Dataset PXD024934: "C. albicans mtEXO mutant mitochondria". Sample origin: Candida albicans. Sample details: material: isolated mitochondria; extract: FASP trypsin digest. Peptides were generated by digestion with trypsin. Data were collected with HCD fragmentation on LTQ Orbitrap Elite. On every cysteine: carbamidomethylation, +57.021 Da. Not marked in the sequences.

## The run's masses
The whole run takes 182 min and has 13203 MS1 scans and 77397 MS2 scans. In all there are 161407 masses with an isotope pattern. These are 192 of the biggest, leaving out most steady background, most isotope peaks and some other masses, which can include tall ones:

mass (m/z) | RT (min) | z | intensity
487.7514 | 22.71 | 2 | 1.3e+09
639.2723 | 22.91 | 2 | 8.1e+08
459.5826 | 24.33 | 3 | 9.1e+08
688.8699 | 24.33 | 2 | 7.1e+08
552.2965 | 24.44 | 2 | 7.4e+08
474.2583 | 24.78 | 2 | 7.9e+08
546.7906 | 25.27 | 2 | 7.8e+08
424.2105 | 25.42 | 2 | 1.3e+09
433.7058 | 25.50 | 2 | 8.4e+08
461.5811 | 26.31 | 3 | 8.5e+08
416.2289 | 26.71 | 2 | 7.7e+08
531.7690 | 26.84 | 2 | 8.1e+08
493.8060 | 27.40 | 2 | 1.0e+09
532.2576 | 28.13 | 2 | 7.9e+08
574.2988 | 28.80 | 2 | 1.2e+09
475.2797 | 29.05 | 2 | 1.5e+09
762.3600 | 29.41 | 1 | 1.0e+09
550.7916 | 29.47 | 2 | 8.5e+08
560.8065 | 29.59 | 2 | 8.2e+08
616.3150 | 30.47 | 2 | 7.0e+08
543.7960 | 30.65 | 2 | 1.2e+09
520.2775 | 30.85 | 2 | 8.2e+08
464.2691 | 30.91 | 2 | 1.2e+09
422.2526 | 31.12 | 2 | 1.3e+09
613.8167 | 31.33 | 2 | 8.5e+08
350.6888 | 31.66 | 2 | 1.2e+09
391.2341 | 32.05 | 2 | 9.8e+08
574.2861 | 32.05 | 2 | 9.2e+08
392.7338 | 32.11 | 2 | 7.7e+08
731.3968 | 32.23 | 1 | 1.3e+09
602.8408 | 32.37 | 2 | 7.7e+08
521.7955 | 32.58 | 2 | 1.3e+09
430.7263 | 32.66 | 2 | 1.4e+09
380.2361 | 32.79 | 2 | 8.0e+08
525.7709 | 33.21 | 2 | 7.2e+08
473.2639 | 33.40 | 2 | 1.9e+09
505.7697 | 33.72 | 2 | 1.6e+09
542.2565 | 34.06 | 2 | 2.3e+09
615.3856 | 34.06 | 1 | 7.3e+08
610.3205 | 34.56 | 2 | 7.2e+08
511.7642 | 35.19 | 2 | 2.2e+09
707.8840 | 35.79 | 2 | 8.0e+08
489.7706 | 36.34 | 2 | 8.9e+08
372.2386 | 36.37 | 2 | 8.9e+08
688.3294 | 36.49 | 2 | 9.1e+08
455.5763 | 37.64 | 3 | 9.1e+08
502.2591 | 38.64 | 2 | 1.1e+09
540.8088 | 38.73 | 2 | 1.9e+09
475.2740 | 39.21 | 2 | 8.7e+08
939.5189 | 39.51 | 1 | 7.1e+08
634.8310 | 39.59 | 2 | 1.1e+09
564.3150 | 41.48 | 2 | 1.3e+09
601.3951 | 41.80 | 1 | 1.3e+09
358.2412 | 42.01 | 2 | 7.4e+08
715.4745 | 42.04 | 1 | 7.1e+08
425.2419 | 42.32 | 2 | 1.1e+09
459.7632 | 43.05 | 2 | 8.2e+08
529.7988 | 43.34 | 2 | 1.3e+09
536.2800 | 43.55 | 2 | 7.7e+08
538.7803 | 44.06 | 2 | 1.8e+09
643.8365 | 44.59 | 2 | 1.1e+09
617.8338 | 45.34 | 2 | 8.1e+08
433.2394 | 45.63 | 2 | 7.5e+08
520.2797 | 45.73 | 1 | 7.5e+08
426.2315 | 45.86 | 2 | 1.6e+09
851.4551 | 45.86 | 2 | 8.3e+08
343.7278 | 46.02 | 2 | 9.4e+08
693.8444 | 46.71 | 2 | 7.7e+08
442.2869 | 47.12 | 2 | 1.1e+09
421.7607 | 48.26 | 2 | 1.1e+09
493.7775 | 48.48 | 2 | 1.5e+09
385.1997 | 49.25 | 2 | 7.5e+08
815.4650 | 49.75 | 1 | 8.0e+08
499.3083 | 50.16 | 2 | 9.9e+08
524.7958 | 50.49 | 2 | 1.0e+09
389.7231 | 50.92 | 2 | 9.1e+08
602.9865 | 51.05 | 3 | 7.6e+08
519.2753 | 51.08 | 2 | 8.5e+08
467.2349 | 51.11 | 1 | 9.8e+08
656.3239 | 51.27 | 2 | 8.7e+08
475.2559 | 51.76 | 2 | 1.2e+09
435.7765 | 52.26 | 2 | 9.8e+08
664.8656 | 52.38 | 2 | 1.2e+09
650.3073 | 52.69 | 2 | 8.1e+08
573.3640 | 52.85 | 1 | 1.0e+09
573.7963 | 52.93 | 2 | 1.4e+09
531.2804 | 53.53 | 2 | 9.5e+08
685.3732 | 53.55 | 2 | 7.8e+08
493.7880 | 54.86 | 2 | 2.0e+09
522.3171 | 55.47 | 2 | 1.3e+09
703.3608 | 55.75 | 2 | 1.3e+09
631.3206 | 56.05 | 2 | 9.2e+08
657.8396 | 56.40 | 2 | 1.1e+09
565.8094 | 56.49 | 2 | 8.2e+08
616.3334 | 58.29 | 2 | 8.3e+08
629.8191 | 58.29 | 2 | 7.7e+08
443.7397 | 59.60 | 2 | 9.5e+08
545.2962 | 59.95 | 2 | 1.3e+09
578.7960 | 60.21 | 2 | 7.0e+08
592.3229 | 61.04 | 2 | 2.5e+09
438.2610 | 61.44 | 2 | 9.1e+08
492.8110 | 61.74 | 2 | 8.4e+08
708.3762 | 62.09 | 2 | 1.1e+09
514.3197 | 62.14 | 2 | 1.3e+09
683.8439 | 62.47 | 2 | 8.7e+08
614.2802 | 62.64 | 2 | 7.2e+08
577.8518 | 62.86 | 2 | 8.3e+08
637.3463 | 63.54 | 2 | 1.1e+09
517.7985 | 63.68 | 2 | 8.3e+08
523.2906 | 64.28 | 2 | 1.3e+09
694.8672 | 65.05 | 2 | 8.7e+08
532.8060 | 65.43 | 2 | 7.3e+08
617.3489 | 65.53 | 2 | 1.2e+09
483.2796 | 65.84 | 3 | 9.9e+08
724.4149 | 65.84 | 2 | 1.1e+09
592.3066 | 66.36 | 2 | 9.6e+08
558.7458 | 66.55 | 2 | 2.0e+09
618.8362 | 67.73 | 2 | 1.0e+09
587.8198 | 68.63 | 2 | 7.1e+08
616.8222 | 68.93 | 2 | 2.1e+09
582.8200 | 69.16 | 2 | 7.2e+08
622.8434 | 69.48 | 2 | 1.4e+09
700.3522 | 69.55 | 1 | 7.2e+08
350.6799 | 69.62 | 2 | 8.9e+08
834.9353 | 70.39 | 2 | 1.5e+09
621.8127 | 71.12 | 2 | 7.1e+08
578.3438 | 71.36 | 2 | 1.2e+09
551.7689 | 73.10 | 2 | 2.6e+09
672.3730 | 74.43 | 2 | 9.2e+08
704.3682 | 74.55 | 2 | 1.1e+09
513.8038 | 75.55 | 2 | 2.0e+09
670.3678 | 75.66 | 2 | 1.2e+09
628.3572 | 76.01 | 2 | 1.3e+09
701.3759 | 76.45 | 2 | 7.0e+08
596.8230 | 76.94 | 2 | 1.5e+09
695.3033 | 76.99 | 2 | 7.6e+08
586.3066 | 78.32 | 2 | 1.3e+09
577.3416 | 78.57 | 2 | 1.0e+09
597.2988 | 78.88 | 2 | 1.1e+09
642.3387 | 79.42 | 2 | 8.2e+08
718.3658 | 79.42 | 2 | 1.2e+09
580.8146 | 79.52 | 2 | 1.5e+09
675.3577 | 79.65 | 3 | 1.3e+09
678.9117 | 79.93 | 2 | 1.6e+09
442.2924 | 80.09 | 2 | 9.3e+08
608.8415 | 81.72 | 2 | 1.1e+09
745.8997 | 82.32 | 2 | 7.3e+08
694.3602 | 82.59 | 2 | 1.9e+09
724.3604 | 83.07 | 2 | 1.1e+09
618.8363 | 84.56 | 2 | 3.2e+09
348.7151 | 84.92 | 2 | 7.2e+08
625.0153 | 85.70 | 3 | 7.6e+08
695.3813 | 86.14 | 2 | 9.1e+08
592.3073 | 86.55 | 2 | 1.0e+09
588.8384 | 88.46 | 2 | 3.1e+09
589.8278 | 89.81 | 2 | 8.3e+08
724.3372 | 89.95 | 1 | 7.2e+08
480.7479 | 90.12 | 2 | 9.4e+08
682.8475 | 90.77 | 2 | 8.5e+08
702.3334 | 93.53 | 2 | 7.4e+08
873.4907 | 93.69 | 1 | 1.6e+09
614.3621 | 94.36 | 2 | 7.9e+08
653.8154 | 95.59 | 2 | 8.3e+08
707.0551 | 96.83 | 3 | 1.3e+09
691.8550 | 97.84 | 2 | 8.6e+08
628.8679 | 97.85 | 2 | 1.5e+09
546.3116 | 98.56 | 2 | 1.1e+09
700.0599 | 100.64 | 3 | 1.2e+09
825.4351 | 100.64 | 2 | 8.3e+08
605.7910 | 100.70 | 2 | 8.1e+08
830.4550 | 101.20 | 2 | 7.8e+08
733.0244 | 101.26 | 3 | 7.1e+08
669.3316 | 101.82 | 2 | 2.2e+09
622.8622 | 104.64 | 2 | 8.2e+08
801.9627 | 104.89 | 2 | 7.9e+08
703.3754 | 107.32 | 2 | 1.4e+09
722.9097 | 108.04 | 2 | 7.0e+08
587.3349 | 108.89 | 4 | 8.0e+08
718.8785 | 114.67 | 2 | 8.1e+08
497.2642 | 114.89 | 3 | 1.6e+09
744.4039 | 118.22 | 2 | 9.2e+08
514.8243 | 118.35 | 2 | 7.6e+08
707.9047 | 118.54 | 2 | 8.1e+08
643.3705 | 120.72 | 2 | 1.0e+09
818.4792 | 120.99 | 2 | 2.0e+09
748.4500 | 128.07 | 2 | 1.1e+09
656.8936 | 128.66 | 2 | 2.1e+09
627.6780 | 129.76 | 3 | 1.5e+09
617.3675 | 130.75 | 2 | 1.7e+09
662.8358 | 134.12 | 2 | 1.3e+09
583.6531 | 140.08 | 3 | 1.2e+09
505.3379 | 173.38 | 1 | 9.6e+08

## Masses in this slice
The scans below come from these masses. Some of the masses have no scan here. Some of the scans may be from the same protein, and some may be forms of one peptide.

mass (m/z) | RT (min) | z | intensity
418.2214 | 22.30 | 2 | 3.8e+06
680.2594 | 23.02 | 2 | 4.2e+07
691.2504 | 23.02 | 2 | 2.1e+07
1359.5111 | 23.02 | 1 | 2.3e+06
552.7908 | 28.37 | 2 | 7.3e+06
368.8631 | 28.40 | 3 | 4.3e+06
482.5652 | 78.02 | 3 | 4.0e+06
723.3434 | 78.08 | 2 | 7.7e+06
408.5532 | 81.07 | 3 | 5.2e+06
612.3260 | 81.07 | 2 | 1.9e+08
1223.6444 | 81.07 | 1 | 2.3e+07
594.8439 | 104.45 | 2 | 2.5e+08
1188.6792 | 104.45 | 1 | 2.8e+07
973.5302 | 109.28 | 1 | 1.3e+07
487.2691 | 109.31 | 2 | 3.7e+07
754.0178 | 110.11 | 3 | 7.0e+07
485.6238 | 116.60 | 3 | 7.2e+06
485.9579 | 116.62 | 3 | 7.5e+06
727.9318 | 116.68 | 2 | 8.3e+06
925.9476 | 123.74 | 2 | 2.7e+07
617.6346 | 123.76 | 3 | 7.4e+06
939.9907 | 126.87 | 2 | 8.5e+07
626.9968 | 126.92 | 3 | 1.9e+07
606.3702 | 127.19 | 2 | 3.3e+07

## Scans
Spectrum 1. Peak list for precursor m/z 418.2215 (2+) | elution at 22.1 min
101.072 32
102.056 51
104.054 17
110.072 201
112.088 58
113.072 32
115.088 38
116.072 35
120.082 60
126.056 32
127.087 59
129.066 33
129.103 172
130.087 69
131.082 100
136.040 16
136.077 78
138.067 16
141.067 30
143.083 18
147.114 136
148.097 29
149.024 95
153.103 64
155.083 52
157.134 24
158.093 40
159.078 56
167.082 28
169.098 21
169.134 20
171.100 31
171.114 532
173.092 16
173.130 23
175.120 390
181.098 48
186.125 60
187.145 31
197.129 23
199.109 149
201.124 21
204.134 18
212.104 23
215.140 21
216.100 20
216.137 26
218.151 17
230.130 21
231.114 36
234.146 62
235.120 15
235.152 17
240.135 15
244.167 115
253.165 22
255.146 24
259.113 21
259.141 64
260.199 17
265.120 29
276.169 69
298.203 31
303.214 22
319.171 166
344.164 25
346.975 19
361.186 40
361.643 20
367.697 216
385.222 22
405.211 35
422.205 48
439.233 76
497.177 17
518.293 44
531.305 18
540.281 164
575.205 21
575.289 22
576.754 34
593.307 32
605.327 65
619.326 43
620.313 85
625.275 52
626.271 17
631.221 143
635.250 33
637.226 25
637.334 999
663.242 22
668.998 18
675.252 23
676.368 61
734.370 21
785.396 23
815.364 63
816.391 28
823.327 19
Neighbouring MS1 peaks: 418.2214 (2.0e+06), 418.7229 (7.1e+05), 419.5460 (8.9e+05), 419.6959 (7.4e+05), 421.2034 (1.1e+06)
Plausible peptides: {"TPPTYTR": 0.99}
Source protein: V-type proton ATPase subunit a (VPH1, Q59R99)
Labelled peaks: y5 637.334 | a2 171.114 | y1 175.120 | y6++ 367.697 | y5++ 319.171 | y4 540.281 | b2 199.109 | y5-NH3 620.313 | immonium Y 136.077 | y3 439.233 | y2 276.169 | y2-NH3 259.141 | immonium R-NH3 112.088 | y3-NH3 422.205 | b2-H2O 181.098 | y5-H2O 619.326 | y1-NH3 158.093 | internal-TY 265.120

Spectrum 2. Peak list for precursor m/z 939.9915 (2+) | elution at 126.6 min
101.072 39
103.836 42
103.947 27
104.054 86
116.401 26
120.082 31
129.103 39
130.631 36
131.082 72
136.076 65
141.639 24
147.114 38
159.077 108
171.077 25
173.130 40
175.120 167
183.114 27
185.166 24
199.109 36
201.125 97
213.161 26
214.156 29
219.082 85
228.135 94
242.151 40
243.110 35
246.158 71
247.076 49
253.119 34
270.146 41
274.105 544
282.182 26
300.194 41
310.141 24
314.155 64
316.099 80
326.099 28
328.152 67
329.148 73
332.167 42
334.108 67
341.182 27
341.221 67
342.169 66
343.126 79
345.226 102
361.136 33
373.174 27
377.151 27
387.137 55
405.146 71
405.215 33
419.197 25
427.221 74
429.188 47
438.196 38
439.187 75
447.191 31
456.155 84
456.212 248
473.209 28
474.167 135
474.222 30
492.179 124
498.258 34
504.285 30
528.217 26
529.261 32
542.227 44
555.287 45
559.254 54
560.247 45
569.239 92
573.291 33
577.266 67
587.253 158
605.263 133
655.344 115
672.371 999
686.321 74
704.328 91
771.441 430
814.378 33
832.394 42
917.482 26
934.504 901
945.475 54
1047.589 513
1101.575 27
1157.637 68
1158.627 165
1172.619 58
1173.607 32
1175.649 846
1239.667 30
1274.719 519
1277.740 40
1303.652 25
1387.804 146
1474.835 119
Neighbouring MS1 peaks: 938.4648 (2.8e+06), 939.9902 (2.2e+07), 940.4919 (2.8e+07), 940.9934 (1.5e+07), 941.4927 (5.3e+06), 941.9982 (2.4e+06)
Plausible peptides: {"SADMSLVQLYVPTEVAR": 0.99}
Source protein: V-type proton ATPase subunit a (VPH1, Q59R99)
Labelled peaks: y6 672.371 | y8 934.504 | y10 1175.649 | b3 274.105 | y11 1274.719 | y9 1047.589 | y7 771.441 | y1 175.120 | y10-NH3 1158.627 | b6-H2O 587.253 | y12 1387.804 | b5-H2O 474.167 | b6 605.263 | b5 492.179 | y13 1474.835 | y6-NH3 655.344 | b2 159.077 | y3 345.226 | internal-SL 201.125 | internal-VQ 228.135 | b7 704.328 | immonium M 104.054 | internal-MS 219.082 | internal-DMS-H2O 316.099 | internal-VPTE 427.221 | b7-H2O 686.321 | a2 131.082 | b4 405.146 | y2 246.158 | y10-H2O 1157.637 | internal-DMS 334.108 | a6 577.266 | internal-LVQ 341.221 | internal-PTE 328.152 | immonium Y 136.076 | internal-MSL-H2O 314.155 | b4-H2O 387.137 | b9 945.475 | internal-DM 247.076 | internal-MSL 332.167 | b8 832.394 | internal-SLV 300.194 | internal-SL-CO 173.130 | internal-QL 242.151 | immonium Q 101.072 | internal-PT 199.109 | internal-PTEVA 498.258 | b8-H2O 814.378 | internal-QLY 405.215 | internal-DMSL 447.191 | internal-VQLY 504.285 | internal-QL-CO 214.156 | a4 377.151 | internal-SL-H2O 183.114 | internal-LV 213.161 | internal-SLV-H2O 282.182 | y8-NH3 917.482 | internal-LV-CO 185.166 | internal-PTE-H2O 310.141

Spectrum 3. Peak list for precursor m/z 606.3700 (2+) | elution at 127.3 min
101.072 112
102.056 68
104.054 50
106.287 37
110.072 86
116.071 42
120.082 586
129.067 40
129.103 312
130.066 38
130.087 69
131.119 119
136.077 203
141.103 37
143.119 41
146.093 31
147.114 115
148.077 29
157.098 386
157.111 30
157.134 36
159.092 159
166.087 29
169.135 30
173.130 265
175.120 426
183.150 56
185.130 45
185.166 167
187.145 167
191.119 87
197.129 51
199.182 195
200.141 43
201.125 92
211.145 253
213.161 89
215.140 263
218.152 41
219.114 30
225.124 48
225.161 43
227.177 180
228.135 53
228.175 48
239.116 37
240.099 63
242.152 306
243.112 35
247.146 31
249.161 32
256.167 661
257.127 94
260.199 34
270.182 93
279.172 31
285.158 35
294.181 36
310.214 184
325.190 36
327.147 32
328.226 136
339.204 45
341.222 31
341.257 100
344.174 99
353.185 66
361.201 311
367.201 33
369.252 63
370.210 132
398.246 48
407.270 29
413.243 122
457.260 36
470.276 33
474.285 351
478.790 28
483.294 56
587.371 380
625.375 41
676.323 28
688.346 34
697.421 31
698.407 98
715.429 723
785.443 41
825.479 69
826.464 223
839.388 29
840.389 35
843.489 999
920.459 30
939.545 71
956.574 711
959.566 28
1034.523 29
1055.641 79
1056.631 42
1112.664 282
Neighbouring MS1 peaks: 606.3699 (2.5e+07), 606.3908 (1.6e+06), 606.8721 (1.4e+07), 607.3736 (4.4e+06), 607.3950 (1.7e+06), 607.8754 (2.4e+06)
Plausible peptides: {"VGVLQQILWR": 0.99}
Source protein: V-type proton ATPase subunit a (VPH1, Q59R99)
Labelled peaks: y6 843.489 | y5 715.429 | y7 956.574 | b3 256.167 | y1 175.120 | b2 157.098 | y4 587.371 | y3 474.285 | a2 129.103 | y2 361.201 | internal-LQ 242.152 | y9 1112.664 | y6-NH3 826.464 | internal-IL-CO 199.182 | internal-IL 227.177 | internal-VL-CO 185.166 | immonium W 159.092 | internal-LQQ 370.210 | immonium Q 101.072 | a4 341.257 | y2-NH3 344.174 | y5-NH3 698.407 | internal-QQ 257.127 | internal-GVL 270.182 | internal-VL 213.161 | y8 1055.641 | y7-NH3 939.545 | b4 369.252 | internal-LQQI 483.294 | internal-GVLQ 398.246 | a3 228.175 | b6 625.375 | y3-NH3 457.260 | y7-NH3++ 470.276 | internal-VLQ 341.222 | y1-H2O 157.111 | y7++ 478.790

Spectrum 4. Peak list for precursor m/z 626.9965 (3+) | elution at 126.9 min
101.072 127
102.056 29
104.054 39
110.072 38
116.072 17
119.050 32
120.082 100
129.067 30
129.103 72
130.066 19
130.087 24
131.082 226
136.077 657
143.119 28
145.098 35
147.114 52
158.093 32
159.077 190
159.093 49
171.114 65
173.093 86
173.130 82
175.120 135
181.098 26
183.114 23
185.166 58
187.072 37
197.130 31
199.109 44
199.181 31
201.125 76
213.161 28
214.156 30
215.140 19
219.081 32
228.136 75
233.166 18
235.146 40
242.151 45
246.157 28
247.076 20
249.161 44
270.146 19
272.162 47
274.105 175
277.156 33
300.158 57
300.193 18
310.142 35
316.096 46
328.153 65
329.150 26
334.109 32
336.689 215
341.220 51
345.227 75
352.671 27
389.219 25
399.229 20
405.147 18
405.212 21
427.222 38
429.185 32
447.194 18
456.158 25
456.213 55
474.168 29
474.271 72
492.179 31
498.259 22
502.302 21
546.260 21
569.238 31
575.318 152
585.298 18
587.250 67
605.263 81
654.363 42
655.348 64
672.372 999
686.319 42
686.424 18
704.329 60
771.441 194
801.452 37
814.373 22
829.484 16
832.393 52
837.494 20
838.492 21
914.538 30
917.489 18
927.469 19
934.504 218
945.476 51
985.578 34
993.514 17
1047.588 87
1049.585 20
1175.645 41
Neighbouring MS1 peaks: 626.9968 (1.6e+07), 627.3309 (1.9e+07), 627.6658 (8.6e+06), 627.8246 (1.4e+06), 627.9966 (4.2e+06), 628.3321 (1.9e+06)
The same neutral mass as scan 2, at another charge and at about the same time. Shared peaks include scan 2's y1, y2, y3, y6, y7, y8, y9 and y10.
Plausible peptides: {"SADMSLVQLYVPTEVAR": 0.99}
Source protein: V-type proton ATPase subunit a (VPH1, Q59R99)
Labelled peaks: y6 672.372 | immonium Y 136.077 | a2 131.082 | y8 934.504 | y6++ 336.689 | y7 771.441 | b2 159.077 | b3 274.105 | y5 575.318 | y1 175.120 | immonium Q 101.072 | y9 1047.588 | internal-SL-CO 173.130 | b6 605.263 | internal-SL 201.125 | internal-VQ 228.136 | y3 345.227 | y4 474.271 | b6-H2O 587.250 | internal-VA 171.114 | internal-PTE 328.153 | y6-NH3 655.348 | b7 704.329 | internal-LV-CO 185.166 | internal-EVA 300.158 | b8 832.393 | b9 945.476 | internal-LVQ 341.220 | internal-DMS-H2O 316.096 | internal-QL 242.151 | internal-LY-CO 249.161 | internal-PT 199.109 | y6-H2O 654.363 | b7-H2O 686.319 | y10 1175.645 | immonium M 104.054 | internal-VPTE 427.222 | internal-AD 187.072 | internal-PTE-H2O 310.142 | internal-LY 277.156 | y1-NH3 158.093 | internal-DMS 334.109 | internal-MS 219.081 | b5 492.179 | internal-VP 197.130 | internal-QL-CO 214.156 | immonium E 102.056 | b5-H2O 474.168 | internal-VA-CO 143.119 | internal-LV 213.161 | y2 246.157 | internal-PT-H2O 181.098 | internal-SL-H2O 183.114 | internal-PTEVA 498.259 | internal-DM 247.076 | b9-H2O 927.469 | internal-SLV 300.193 | internal-DMSL 447.194 | b4 405.147

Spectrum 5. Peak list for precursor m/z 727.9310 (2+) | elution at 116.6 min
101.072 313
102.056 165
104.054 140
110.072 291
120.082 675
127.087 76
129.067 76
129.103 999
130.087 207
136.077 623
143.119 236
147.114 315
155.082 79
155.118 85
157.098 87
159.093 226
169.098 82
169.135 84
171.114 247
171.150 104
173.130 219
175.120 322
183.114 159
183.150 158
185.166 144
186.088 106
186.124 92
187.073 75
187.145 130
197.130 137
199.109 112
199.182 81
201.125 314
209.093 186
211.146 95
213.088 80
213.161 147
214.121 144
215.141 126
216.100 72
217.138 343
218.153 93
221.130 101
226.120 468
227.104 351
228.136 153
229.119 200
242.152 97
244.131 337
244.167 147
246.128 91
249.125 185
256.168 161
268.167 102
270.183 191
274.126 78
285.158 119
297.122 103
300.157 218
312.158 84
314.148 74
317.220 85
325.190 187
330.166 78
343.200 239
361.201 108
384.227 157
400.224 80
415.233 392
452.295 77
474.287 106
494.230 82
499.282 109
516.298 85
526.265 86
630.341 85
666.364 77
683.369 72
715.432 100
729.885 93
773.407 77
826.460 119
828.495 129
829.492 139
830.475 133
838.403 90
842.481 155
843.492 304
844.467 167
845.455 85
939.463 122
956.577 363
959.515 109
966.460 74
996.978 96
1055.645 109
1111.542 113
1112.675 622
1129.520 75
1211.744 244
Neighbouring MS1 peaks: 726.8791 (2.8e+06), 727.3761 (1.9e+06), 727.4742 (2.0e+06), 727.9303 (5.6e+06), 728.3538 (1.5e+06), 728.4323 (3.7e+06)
Against scan 3, the neutral mass is about 243.12 Da heavier. Shared peaks include that scan's y1, y2, y3, y5, y6, y7, y8 and y9. Moved by the same mass: that scan's b2 to 400.224 (b4 here).
Plausible peptides: {"DKVGVLQQILWR": 0.99}
Source protein: V-type proton ATPase subunit a (VPH1, Q59R99)
Labelled peaks: y9 1112.675 | b2-H2O 226.120 | y7 956.577 | b2-NH3 227.104 | b2 244.131 | y1 175.120 | immonium Q 101.072 | y6 843.492 | y10 1211.744 | b3 343.200 | immonium W 159.093 | internal-GVL 270.183 | b3-H2O 325.190 | internal-VGV 256.168 | y6-NH3 826.460 | y8 1055.645 | y2 361.201 | y3 474.287 | y5 715.432 | b4 400.224

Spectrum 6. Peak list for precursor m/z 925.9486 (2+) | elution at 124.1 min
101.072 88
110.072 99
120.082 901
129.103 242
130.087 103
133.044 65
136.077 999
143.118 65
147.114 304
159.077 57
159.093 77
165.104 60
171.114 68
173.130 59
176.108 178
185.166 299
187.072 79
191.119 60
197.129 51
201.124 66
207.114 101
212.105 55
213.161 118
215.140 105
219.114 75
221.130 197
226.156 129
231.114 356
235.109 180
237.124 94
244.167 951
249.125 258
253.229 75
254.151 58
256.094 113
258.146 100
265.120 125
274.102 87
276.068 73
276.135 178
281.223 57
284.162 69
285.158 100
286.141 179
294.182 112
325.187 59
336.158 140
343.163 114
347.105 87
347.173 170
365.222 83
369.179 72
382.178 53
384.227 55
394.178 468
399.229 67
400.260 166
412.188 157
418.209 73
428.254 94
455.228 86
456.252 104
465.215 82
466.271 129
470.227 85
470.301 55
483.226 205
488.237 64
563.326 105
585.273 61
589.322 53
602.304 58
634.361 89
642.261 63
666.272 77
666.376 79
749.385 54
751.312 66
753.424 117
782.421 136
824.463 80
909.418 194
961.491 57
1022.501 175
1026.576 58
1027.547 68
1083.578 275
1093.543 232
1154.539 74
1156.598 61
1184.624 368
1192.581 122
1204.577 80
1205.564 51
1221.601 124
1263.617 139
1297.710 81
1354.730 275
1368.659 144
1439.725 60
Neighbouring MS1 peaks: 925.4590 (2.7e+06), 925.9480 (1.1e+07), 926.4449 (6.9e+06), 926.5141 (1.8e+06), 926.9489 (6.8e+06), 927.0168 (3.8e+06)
Plausible peptides: {"FTYAFQAICDAYGVPK": 0.99}
Source protein: V-type proton ATPase subunit a (VPH1, Q59R99)
Labelled peaks: immonium Y 136.077 | y2 244.167 | immonium F 120.082 | b3-H2O 394.178 | b2-H2O 231.114 | y1 147.114 | b2 249.125 | y1-H2O 129.103 | y10 1093.543 | b4 483.226 | a2 221.130 | y8 909.418 | internal-YA 235.109 | internal-FQ 276.135 | y9 1022.501 | internal-AFQ 347.173 | y4 400.260 | b3 412.188 | y12 1368.659 | internal-TYA 336.158 | y2-H2O 226.156 | internal-TY 265.120 | y11 1221.601 | y5 563.326 | y1-NH3 130.087 | internal-YA-CO 207.114 | internal-TY-CO 237.124 | y6 634.361 | immonium Q 101.072 | internal-CDA 347.105 | b4-H2O 465.215 | y11-NH3 1204.577 | internal-DA 187.072 | internal-AF 219.114 | internal-CD 276.068 | internal-AFQA 418.209 | immonium C(cam) 133.044 | internal-AF-CO 191.119 | y13 1439.725 | y11-H2O++ 602.304 | internal-GVP 254.151 | internal-DA-CO 159.077 | y7 749.385 | internal-YAF 382.178 | internal-VP 197.129

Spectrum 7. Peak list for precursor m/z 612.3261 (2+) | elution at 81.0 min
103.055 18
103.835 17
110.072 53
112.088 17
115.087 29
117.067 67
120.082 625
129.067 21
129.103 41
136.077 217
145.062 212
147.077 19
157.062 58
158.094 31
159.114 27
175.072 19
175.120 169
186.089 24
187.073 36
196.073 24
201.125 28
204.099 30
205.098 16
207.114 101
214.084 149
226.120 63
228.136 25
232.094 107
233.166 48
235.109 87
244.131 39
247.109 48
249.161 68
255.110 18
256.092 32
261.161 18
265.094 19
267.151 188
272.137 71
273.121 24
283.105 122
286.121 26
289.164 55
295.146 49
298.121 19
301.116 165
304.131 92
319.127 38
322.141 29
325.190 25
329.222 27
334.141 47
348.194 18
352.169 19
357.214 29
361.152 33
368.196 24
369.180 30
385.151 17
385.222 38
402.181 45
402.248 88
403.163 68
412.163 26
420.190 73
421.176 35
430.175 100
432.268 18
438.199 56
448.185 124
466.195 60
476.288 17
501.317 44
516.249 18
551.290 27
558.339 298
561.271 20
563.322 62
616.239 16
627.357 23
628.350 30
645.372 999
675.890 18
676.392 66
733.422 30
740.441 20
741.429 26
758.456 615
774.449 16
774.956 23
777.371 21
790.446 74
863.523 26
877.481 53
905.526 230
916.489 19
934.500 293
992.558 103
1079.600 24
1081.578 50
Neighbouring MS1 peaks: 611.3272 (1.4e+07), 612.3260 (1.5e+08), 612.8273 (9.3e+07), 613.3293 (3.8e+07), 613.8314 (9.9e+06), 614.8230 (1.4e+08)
Plausible peptides: {"SGSSFISGVINR": 0.99}
Source protein: V-type proton ATPase subunit a (VPH1, Q59R99)
Labelled peaks: y6 645.372 | immonium F 120.082 | y7 758.456 | y5 558.339 | y8 905.526 | b2 145.062 | y1 175.120 | b4-H2O 301.116 | b3-H2O 214.084 | b5-H2O 448.185 | b3 232.094 | y9 992.558 | internal-SF-CO 207.114 | internal-SSF-H2O 304.131 | y3 402.248 | internal-SF 235.109 | y2-NH3 272.137 | a2 117.067 | internal-SGV-H2O 226.120 | b5 466.195 | internal-SS-H2O 157.062 | a5 438.199 | y2 289.164 | internal-FI-CO 233.166 | y4 501.317 | internal-SGV 244.131 | b4 319.127 | y3-NH3 385.222 | y1-NH3 158.094 | a3 204.099 | y6-NH3 628.350 | internal-ISGV 357.214 | internal-SSF 322.141 | internal-IS 201.125 | y7-NH3 741.429 | internal-IN 228.136 | y10 1079.600 | y6-H2O 627.357 | y7-H2O 740.441 | b6-H2O 561.271 | internal-SS-CO 147.077 | internal-SS 175.072 | internal-FI 261.161 | internal-SFI 348.194 | immonium R-NH3 112.088

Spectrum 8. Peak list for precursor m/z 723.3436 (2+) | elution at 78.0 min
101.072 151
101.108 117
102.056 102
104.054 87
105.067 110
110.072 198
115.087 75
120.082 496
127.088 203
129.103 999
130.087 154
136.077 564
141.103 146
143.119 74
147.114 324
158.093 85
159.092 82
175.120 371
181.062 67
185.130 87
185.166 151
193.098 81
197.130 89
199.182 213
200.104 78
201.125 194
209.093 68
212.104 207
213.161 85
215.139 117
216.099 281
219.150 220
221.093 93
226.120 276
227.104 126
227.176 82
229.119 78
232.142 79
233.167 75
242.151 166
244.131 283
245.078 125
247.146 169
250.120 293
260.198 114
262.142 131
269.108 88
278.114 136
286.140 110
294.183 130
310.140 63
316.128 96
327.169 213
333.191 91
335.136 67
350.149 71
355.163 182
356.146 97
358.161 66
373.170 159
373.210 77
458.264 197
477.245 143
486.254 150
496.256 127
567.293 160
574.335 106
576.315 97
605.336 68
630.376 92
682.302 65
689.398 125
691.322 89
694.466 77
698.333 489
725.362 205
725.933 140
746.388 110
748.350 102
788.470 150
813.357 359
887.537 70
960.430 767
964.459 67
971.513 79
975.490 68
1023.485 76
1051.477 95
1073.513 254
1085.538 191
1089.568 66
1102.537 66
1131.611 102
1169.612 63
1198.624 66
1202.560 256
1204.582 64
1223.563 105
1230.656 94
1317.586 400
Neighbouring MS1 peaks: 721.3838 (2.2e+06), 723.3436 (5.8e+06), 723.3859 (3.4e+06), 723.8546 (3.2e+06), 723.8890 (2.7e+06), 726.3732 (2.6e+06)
Plausible peptides: {"KDEIFDMAYTGR": 0.99}
Source protein: V-type proton ATPase subunit a (VPH1, Q59R99)
Labelled peaks: y8 960.430 | immonium Y 136.077 | immonium F 120.082 | y6 698.333 | y11 1317.586 | y1 175.120 | y7 813.357 | b2 244.131 | b2-H2O 226.120 | y10 1202.560 | y9 1073.513 | a4 458.264 | b3-H2O 355.163 | y5 567.293 | b3 373.170 | b4 486.254 | y4 496.256 | b2-NH3 227.104 | a1 101.108 | immonium E 102.056 | b6 748.350 | b3-NH3 356.146 | y3 333.191 | immonium M 104.054 | y1-NH3 158.093 | y2 232.142 | internal-DEI 358.161

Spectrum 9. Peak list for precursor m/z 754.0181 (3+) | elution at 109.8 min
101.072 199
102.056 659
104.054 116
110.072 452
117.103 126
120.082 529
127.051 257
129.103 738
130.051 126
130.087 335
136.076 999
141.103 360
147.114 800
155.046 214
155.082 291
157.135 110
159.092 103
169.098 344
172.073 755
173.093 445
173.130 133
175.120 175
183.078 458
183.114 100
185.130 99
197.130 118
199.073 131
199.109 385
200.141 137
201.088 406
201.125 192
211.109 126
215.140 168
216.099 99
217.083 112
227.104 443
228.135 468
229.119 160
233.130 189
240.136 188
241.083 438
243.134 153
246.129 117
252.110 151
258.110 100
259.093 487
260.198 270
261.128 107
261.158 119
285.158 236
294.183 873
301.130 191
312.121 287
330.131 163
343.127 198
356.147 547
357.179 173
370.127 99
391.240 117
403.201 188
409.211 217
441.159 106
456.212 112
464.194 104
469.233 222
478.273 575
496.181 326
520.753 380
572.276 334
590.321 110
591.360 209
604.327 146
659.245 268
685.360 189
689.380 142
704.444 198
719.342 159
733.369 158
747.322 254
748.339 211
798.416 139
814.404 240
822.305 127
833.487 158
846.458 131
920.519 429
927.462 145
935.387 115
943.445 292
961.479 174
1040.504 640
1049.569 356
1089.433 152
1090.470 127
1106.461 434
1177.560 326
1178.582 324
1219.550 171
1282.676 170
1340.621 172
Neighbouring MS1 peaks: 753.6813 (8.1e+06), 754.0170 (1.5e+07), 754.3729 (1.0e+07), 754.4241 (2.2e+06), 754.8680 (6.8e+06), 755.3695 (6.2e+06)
Plausible peptides: {"GNLYYHNEDLPEEIYDFK with an M+1 precursor": 0.99}
Source protein: V-type proton ATPase subunit a (VPH1, Q59R99)
Labelled peaks: immonium Y 136.076 | y2 294.183 | y1 147.114 | b2 172.073 | y1-H2O 129.103 | immonium E 102.056 | y8 1040.504 | internal-PEE 356.147 | immonium F 120.082 | immonium H 110.072 | b9 1106.461 | y8++ 520.753 | y1-NH3 130.087 | y4 572.276 | internal-HNED 496.181 | y7 943.445 | internal-PEEIYD 747.322 | y6 814.404 | b3 285.158 | internal-LPEE 469.233 | y3 409.211 | b2-NH3 155.046 | b6 748.339 | y5 685.360 | b10 1219.550 | b9-NH3 1089.433 | internal-YYH 464.194

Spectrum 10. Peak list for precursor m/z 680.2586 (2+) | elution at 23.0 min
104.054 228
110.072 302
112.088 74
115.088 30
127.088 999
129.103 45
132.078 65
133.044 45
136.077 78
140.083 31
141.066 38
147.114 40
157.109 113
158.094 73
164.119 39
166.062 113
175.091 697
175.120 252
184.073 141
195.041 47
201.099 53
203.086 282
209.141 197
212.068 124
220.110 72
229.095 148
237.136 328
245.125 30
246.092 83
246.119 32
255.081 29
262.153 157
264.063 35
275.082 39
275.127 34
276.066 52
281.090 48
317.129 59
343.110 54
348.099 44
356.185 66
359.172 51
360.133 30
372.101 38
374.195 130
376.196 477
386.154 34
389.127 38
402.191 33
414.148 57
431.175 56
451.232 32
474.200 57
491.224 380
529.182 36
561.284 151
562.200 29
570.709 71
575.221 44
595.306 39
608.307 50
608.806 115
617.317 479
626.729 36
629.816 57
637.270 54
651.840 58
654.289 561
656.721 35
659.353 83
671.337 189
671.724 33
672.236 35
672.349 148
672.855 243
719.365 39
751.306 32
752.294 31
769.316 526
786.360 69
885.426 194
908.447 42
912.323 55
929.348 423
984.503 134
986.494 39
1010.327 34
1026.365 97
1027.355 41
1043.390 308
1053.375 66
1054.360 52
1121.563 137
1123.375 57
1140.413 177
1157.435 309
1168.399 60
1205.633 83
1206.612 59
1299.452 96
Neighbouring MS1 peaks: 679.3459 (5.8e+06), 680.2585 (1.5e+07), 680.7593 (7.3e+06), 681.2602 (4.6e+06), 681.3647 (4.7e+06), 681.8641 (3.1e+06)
Plausible peptides: {"AMNNCDYDNSR": 0.99}
Source protein: V-type proton ATPase subunit a (VPH1, Q59R99)
Labelled peaks: a2 175.091 | y5 654.289 | y6 769.316 | y3 376.196 | y7 929.348 | y4 491.224 | y9 1157.435 | y8 1043.390 | b2 203.086 | y1 175.120 | immonium M 104.054 | y9-NH3 1140.413 | y2 262.153 | internal-NN 229.095 | y1-H2O 157.109 | y8-NH3 1026.365 | internal-MN 246.092 | immonium Y 136.077 | immonium R-NH3 112.088 | y1-NH3 158.094 | y9-NH3++ 570.709 | b3 317.129 | y4-NH3 474.200 | b4-NH3 414.148 | b4 431.175 | y7-NH3 912.323 | internal-NN-CO 201.099 | internal-CD 276.066 | y3-NH3 359.172 | immonium C(cam) 133.044 | internal-NC 275.082 | internal-NNC 389.127 | y6-H2O 751.306 | y6-NH3 752.294 | y2-NH3 245.125
Probably mixed in: VHHVVDHMVER/2 at m/z 679.35, with b2 237.136 | b3 374.195 | y5 671.337 | y6 786.360 | y7 885.426 | y8 984.503 | y9 1121.563

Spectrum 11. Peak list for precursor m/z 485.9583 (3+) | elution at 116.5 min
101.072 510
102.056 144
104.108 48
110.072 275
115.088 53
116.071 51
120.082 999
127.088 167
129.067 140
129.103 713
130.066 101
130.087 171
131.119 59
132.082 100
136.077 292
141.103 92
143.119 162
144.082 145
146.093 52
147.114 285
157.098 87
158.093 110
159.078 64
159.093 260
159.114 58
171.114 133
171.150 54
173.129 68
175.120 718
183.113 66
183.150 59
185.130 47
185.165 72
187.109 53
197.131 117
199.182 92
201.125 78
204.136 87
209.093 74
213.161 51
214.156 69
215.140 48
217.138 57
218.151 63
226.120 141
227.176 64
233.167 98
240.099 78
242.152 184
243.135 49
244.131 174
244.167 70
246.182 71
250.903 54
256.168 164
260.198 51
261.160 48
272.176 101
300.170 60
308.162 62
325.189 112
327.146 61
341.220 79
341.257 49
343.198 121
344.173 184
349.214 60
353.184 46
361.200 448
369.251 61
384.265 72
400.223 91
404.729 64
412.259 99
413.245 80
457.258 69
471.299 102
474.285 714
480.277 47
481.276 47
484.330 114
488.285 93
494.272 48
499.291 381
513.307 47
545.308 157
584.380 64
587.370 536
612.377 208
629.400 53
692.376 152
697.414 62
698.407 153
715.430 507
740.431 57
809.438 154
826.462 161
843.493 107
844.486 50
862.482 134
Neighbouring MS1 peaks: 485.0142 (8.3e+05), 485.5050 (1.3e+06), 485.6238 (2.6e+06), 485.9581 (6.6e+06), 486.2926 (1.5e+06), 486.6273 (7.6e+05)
Plausible peptides: {"DKVGVLQQILWR with an M+1 precursor": 0.99}
Source protein: V-type proton ATPase subunit a (VPH1, Q59R99)
Labelled peaks: y1 175.120 | y3 474.285 | y4 587.370 | immonium Q 101.072 | y5 715.430 | y2 361.200 | b5 499.291 | immonium W 159.093 | b6 612.377 | y2-NH3 344.173 | b2 244.131 | internal-VGV 256.168 | y6-NH3 826.462 | y5-NH3 698.407 | b2-H2O 226.120 | b3 343.198 | b3-H2O 325.189 | y1-NH3 158.093 | y6 843.493 | a5 471.299 | b4 400.223 | internal-VLQ 341.220 | internal-KVGV 384.265 | y3-NH3 457.258 | a6 584.380 | internal-VGVL 369.251 | b7 740.431 | b5-H2O 481.276

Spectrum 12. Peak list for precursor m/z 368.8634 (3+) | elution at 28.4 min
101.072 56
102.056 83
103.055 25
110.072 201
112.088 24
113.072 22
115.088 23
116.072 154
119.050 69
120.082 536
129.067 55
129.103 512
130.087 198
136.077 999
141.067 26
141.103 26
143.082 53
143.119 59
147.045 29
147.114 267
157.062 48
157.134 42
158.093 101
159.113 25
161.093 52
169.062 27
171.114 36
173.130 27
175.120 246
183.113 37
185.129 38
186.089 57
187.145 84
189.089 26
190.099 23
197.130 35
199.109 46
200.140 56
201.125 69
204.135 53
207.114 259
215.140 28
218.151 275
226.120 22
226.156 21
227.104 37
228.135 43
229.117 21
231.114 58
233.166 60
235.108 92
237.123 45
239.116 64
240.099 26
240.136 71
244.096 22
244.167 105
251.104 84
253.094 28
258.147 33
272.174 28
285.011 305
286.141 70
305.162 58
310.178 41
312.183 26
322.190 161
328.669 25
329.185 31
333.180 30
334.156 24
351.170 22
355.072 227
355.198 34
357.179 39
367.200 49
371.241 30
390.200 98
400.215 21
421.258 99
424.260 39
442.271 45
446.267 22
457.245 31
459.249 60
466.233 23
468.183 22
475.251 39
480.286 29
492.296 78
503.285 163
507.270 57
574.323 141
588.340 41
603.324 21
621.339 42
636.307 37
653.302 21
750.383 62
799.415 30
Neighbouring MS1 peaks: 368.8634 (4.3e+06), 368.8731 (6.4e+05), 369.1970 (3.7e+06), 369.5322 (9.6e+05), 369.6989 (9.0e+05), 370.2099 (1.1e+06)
Plausible peptides: {"PEKEEAVFR": 0.99}
Source protein: V-type proton ATPase subunit a (VPH1, Q59R99)
Labelled peaks: immonium F 120.082 | y1 175.120 | y2 322.190 | y1-NH3 158.093 | y3 421.258 | immonium E 102.056 | y4 492.296 | y6 750.383 | y2-NH3 305.162 | a2 199.109 | y5 621.339 | b2 227.104 | b3 355.198 | b6-NH3++ 334.156 | immonium R-NH3 112.088 | b4-H2O 466.233 | y5-H2O 603.324

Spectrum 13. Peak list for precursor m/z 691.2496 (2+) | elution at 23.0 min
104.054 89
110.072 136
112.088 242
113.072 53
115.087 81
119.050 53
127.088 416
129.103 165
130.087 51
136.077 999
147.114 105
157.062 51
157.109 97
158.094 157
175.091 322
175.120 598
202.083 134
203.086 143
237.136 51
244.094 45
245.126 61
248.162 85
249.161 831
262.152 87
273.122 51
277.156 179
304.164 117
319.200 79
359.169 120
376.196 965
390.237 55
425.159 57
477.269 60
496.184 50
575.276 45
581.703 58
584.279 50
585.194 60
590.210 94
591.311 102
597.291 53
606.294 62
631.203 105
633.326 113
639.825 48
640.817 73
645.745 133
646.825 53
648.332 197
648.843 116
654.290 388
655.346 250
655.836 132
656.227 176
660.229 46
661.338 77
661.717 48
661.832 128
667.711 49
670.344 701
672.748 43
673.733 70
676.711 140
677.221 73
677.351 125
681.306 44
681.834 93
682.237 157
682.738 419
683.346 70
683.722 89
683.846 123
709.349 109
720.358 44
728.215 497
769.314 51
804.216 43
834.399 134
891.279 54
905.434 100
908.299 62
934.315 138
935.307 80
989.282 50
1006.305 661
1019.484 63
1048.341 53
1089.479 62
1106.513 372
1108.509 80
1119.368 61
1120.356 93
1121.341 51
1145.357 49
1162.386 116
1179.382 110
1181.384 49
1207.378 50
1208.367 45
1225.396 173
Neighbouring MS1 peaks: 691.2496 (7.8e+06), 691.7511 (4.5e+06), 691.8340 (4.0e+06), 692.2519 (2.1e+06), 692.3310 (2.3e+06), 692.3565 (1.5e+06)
Compared with scan 10, this peptide measures about 21.98 Da heavier. Recurring here: that scan's b2, y1, y2, y3 and y5.
Plausible peptides: {"AMNNCDYDNSR + a sodium ion in place of a proton (+21.982 Da) (site open)": 0.90}
Source protein: V-type proton ATPase subunit a (VPH1, Q59R99)
Labelled peaks: immonium Y 136.077 | y3 376.196 | b8 1006.305 | y1 175.120 | b6 728.215 | prec-NH3++ 682.738 | y5 654.290 | a2 175.091 | immonium R-NH3 112.088 | y1-NH3 158.094 | b2 203.086 | internal-NS 202.083 | y3-NH3 359.169 | y9-NH3 1162.386 | a10 1179.382 | y1-H2O 157.109 | y9++ 590.210 | b9 1120.356 | immonium M 104.054 | y2 262.152 | y2-NH3 245.126 | y9-NH3++ 581.703 | b7 891.279 | y8-NH3 1048.341 | b10 1207.378 | b8-NH3 989.282

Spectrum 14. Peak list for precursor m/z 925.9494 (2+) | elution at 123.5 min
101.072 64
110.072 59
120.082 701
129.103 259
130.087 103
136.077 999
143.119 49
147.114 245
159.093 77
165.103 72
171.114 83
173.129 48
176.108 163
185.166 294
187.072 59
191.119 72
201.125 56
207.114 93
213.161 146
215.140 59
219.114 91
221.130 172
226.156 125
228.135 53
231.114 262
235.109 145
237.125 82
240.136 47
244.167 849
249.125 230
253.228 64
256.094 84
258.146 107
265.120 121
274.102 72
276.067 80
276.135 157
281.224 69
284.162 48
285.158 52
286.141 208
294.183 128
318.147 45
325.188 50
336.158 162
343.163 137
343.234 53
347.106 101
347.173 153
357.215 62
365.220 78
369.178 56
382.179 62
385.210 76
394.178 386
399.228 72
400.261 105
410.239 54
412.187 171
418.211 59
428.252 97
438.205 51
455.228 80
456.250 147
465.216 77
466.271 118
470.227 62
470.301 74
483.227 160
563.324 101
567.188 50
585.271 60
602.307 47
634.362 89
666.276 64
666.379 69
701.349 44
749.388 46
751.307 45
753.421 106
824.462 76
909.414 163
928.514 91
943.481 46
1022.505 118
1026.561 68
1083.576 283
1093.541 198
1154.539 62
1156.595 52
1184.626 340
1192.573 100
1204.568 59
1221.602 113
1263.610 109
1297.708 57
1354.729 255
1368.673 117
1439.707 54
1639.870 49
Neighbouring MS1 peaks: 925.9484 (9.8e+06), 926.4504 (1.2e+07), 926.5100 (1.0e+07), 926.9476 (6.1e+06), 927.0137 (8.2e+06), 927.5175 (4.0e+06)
Same precursor as scan 6. Recurring here: that scan's y6, y7, y8, y9, y10, y11, y12 and y13.
Plausible peptides: {"FTYAFQAICDAYGVPK": 0.99}
Source protein: V-type proton ATPase subunit a (VPH1, Q59R99)
Labelled peaks: immonium Y 136.077 | y2 244.167 | immonium F 120.082 | b3-H2O 394.178 | b2-H2O 231.114 | y1-H2O 129.103 | y1 147.114 | b2 249.125 | y10 1093.541 | a2 221.130 | b3 412.187 | y8 909.414 | internal-TYA 336.158 | b4 483.227 | internal-FQ 276.135 | internal-AFQ 347.173 | internal-YA 235.109 | y2-H2O 226.156 | internal-TY 265.120 | y9 1022.505 | y12 1368.673 | y11 1221.602 | y4 400.261 | y1-NH3 130.087 | y5 563.324 | internal-CDA 347.106 | internal-YA-CO 207.114 | internal-AF 219.114 | y6 634.362 | internal-TY-CO 237.125 | internal-CD 276.067 | a4 455.228 | b4-H2O 465.216 | internal-AF-CO 191.119 | immonium Q 101.072 | internal-YAF 382.179 | y11-NH3 1204.568 | internal-DA 187.072 | internal-AFQA 418.211 | y13 1439.707 | y3 343.234 | y7 749.388 | internal-TYA-H2O 318.147

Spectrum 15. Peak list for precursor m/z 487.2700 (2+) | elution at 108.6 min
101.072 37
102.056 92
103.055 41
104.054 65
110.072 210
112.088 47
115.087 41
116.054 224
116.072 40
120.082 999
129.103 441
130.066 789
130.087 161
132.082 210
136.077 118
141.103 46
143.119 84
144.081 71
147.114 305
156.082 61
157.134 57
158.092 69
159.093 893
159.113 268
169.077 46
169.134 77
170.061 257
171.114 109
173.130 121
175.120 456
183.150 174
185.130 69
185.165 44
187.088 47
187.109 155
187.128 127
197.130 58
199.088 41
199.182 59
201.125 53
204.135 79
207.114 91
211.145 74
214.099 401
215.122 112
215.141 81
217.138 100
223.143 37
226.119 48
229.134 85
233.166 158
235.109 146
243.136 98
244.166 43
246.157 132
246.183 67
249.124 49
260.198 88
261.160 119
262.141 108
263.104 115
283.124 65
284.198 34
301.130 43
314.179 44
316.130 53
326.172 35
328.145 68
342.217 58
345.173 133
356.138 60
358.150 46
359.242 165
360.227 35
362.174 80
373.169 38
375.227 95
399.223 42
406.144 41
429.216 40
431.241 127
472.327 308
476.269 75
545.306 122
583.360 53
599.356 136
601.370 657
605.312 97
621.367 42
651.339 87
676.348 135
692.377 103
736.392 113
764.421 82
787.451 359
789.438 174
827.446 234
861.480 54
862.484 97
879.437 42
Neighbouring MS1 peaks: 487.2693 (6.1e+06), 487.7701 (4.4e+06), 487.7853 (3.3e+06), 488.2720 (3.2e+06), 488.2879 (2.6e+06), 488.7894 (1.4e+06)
Plausible peptides: {"WWEIIAR": 0.99}
Source protein: V-type proton ATPase subunit a (VPH1, Q59R99)
Labelled peaks: immonium W 159.093 | y5 601.370 | y1 175.120 | y6 787.451 | y4 472.327 | y3 359.242 | a2 345.173 | y2 246.157 | immonium E 102.056 | y2-NH3 229.134 | y1-NH3 158.092 | y3-NH3 342.217 | y5-H2O 583.360 | immonium R-NH3 112.088 | internal-WEI 429.216 | b2 373.169

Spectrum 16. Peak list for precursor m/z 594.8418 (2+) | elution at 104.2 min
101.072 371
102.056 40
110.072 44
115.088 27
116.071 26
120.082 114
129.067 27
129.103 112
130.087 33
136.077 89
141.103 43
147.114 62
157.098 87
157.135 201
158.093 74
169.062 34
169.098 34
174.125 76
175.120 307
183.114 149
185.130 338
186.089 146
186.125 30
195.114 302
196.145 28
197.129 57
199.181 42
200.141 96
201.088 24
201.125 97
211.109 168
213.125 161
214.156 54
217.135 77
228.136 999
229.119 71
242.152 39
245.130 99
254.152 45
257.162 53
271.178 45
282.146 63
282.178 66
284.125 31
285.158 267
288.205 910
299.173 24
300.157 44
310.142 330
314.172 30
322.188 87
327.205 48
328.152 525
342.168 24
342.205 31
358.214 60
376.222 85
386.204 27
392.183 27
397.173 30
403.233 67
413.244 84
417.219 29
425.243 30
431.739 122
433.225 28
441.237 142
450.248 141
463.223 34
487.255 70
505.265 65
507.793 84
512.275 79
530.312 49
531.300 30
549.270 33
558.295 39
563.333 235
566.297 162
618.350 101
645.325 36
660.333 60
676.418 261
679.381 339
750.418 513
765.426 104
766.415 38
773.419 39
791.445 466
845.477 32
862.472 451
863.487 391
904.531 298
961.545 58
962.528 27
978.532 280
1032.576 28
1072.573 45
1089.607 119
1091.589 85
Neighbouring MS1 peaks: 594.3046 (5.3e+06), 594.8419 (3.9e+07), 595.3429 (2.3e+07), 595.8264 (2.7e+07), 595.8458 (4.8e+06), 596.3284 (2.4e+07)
Plausible peptides: {"VGQLDIIQFR": 0.99}
Source protein: V-type proton ATPase subunit a (VPH1, Q59R99)
Labelled peaks: y6 791.445 | immonium Q 101.072 | y1 175.120 | y7 904.531 | b3 285.158 | y5 676.418 | y4 563.333 | y3 450.248 | y9 1089.607 | immonium F 120.082 | a2 129.103 | y2 322.188 | b2 157.098 | y8-H2O++ 507.793 | y1-NH3 158.093 | a3 257.162 | internal-LDI 342.205 | y3-NH3 433.225 | internal-GQL 299.173

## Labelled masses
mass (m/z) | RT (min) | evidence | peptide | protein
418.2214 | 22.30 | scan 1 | TPPTYTR | VPH1
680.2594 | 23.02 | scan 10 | AMNNCDYDNSR | VPH1
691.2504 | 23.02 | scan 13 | AMNNCDYDNSR with a sodium ion in place of a proton (+21.982 Da); the site is not settled | VPH1
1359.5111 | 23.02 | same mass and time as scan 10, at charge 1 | AMNNCDYDNSR | VPH1
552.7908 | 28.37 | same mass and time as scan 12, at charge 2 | PEKEEAVFR | VPH1
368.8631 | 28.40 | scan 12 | PEKEEAVFR | VPH1
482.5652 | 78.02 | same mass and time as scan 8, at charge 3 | KDEIFDMAYTGR | VPH1
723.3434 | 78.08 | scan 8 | KDEIFDMAYTGR | VPH1
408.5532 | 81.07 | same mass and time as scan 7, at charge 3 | SGSSFISGVINR | VPH1
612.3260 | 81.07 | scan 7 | SGSSFISGVINR | VPH1
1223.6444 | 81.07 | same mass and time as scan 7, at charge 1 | SGSSFISGVINR | VPH1
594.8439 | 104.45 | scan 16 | VGQLDIIQFR | VPH1
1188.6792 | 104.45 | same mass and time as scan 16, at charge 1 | VGQLDIIQFR | VPH1
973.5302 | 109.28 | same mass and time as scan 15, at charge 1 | WWEIIAR | VPH1
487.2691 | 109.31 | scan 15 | WWEIIAR | VPH1
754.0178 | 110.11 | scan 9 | GNLYYHNEDLPEEIYDFK with an M+1 precursor | VPH1
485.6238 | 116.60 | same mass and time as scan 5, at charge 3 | DKVGVLQQILWR | VPH1
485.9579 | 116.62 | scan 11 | DKVGVLQQILWR with an M+1 precursor | VPH1
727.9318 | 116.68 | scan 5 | DKVGVLQQILWR | VPH1
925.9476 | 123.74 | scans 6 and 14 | FTYAFQAICDAYGVPK | VPH1
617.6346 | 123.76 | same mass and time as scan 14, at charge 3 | FTYAFQAICDAYGVPK | VPH1
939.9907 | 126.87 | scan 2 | SADMSLVQLYVPTEVAR | VPH1
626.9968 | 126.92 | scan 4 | SADMSLVQLYVPTEVAR | VPH1
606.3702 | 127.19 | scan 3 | VGVLQQILWR | VPH1

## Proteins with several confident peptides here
- Scans 1, 2, 3, 4, 5, 6, 7, 8, 9, 10, 11, 12, 13, 14, 15 and 16: 12 peptides of V-type proton ATPase subunit a (VPH1, Q59R99). These scans cover residues 2-27, 33-42, 178-201, 205-222, 305-311, 318-328, 370-376, 380-395 and 445-456 of its 821 residues.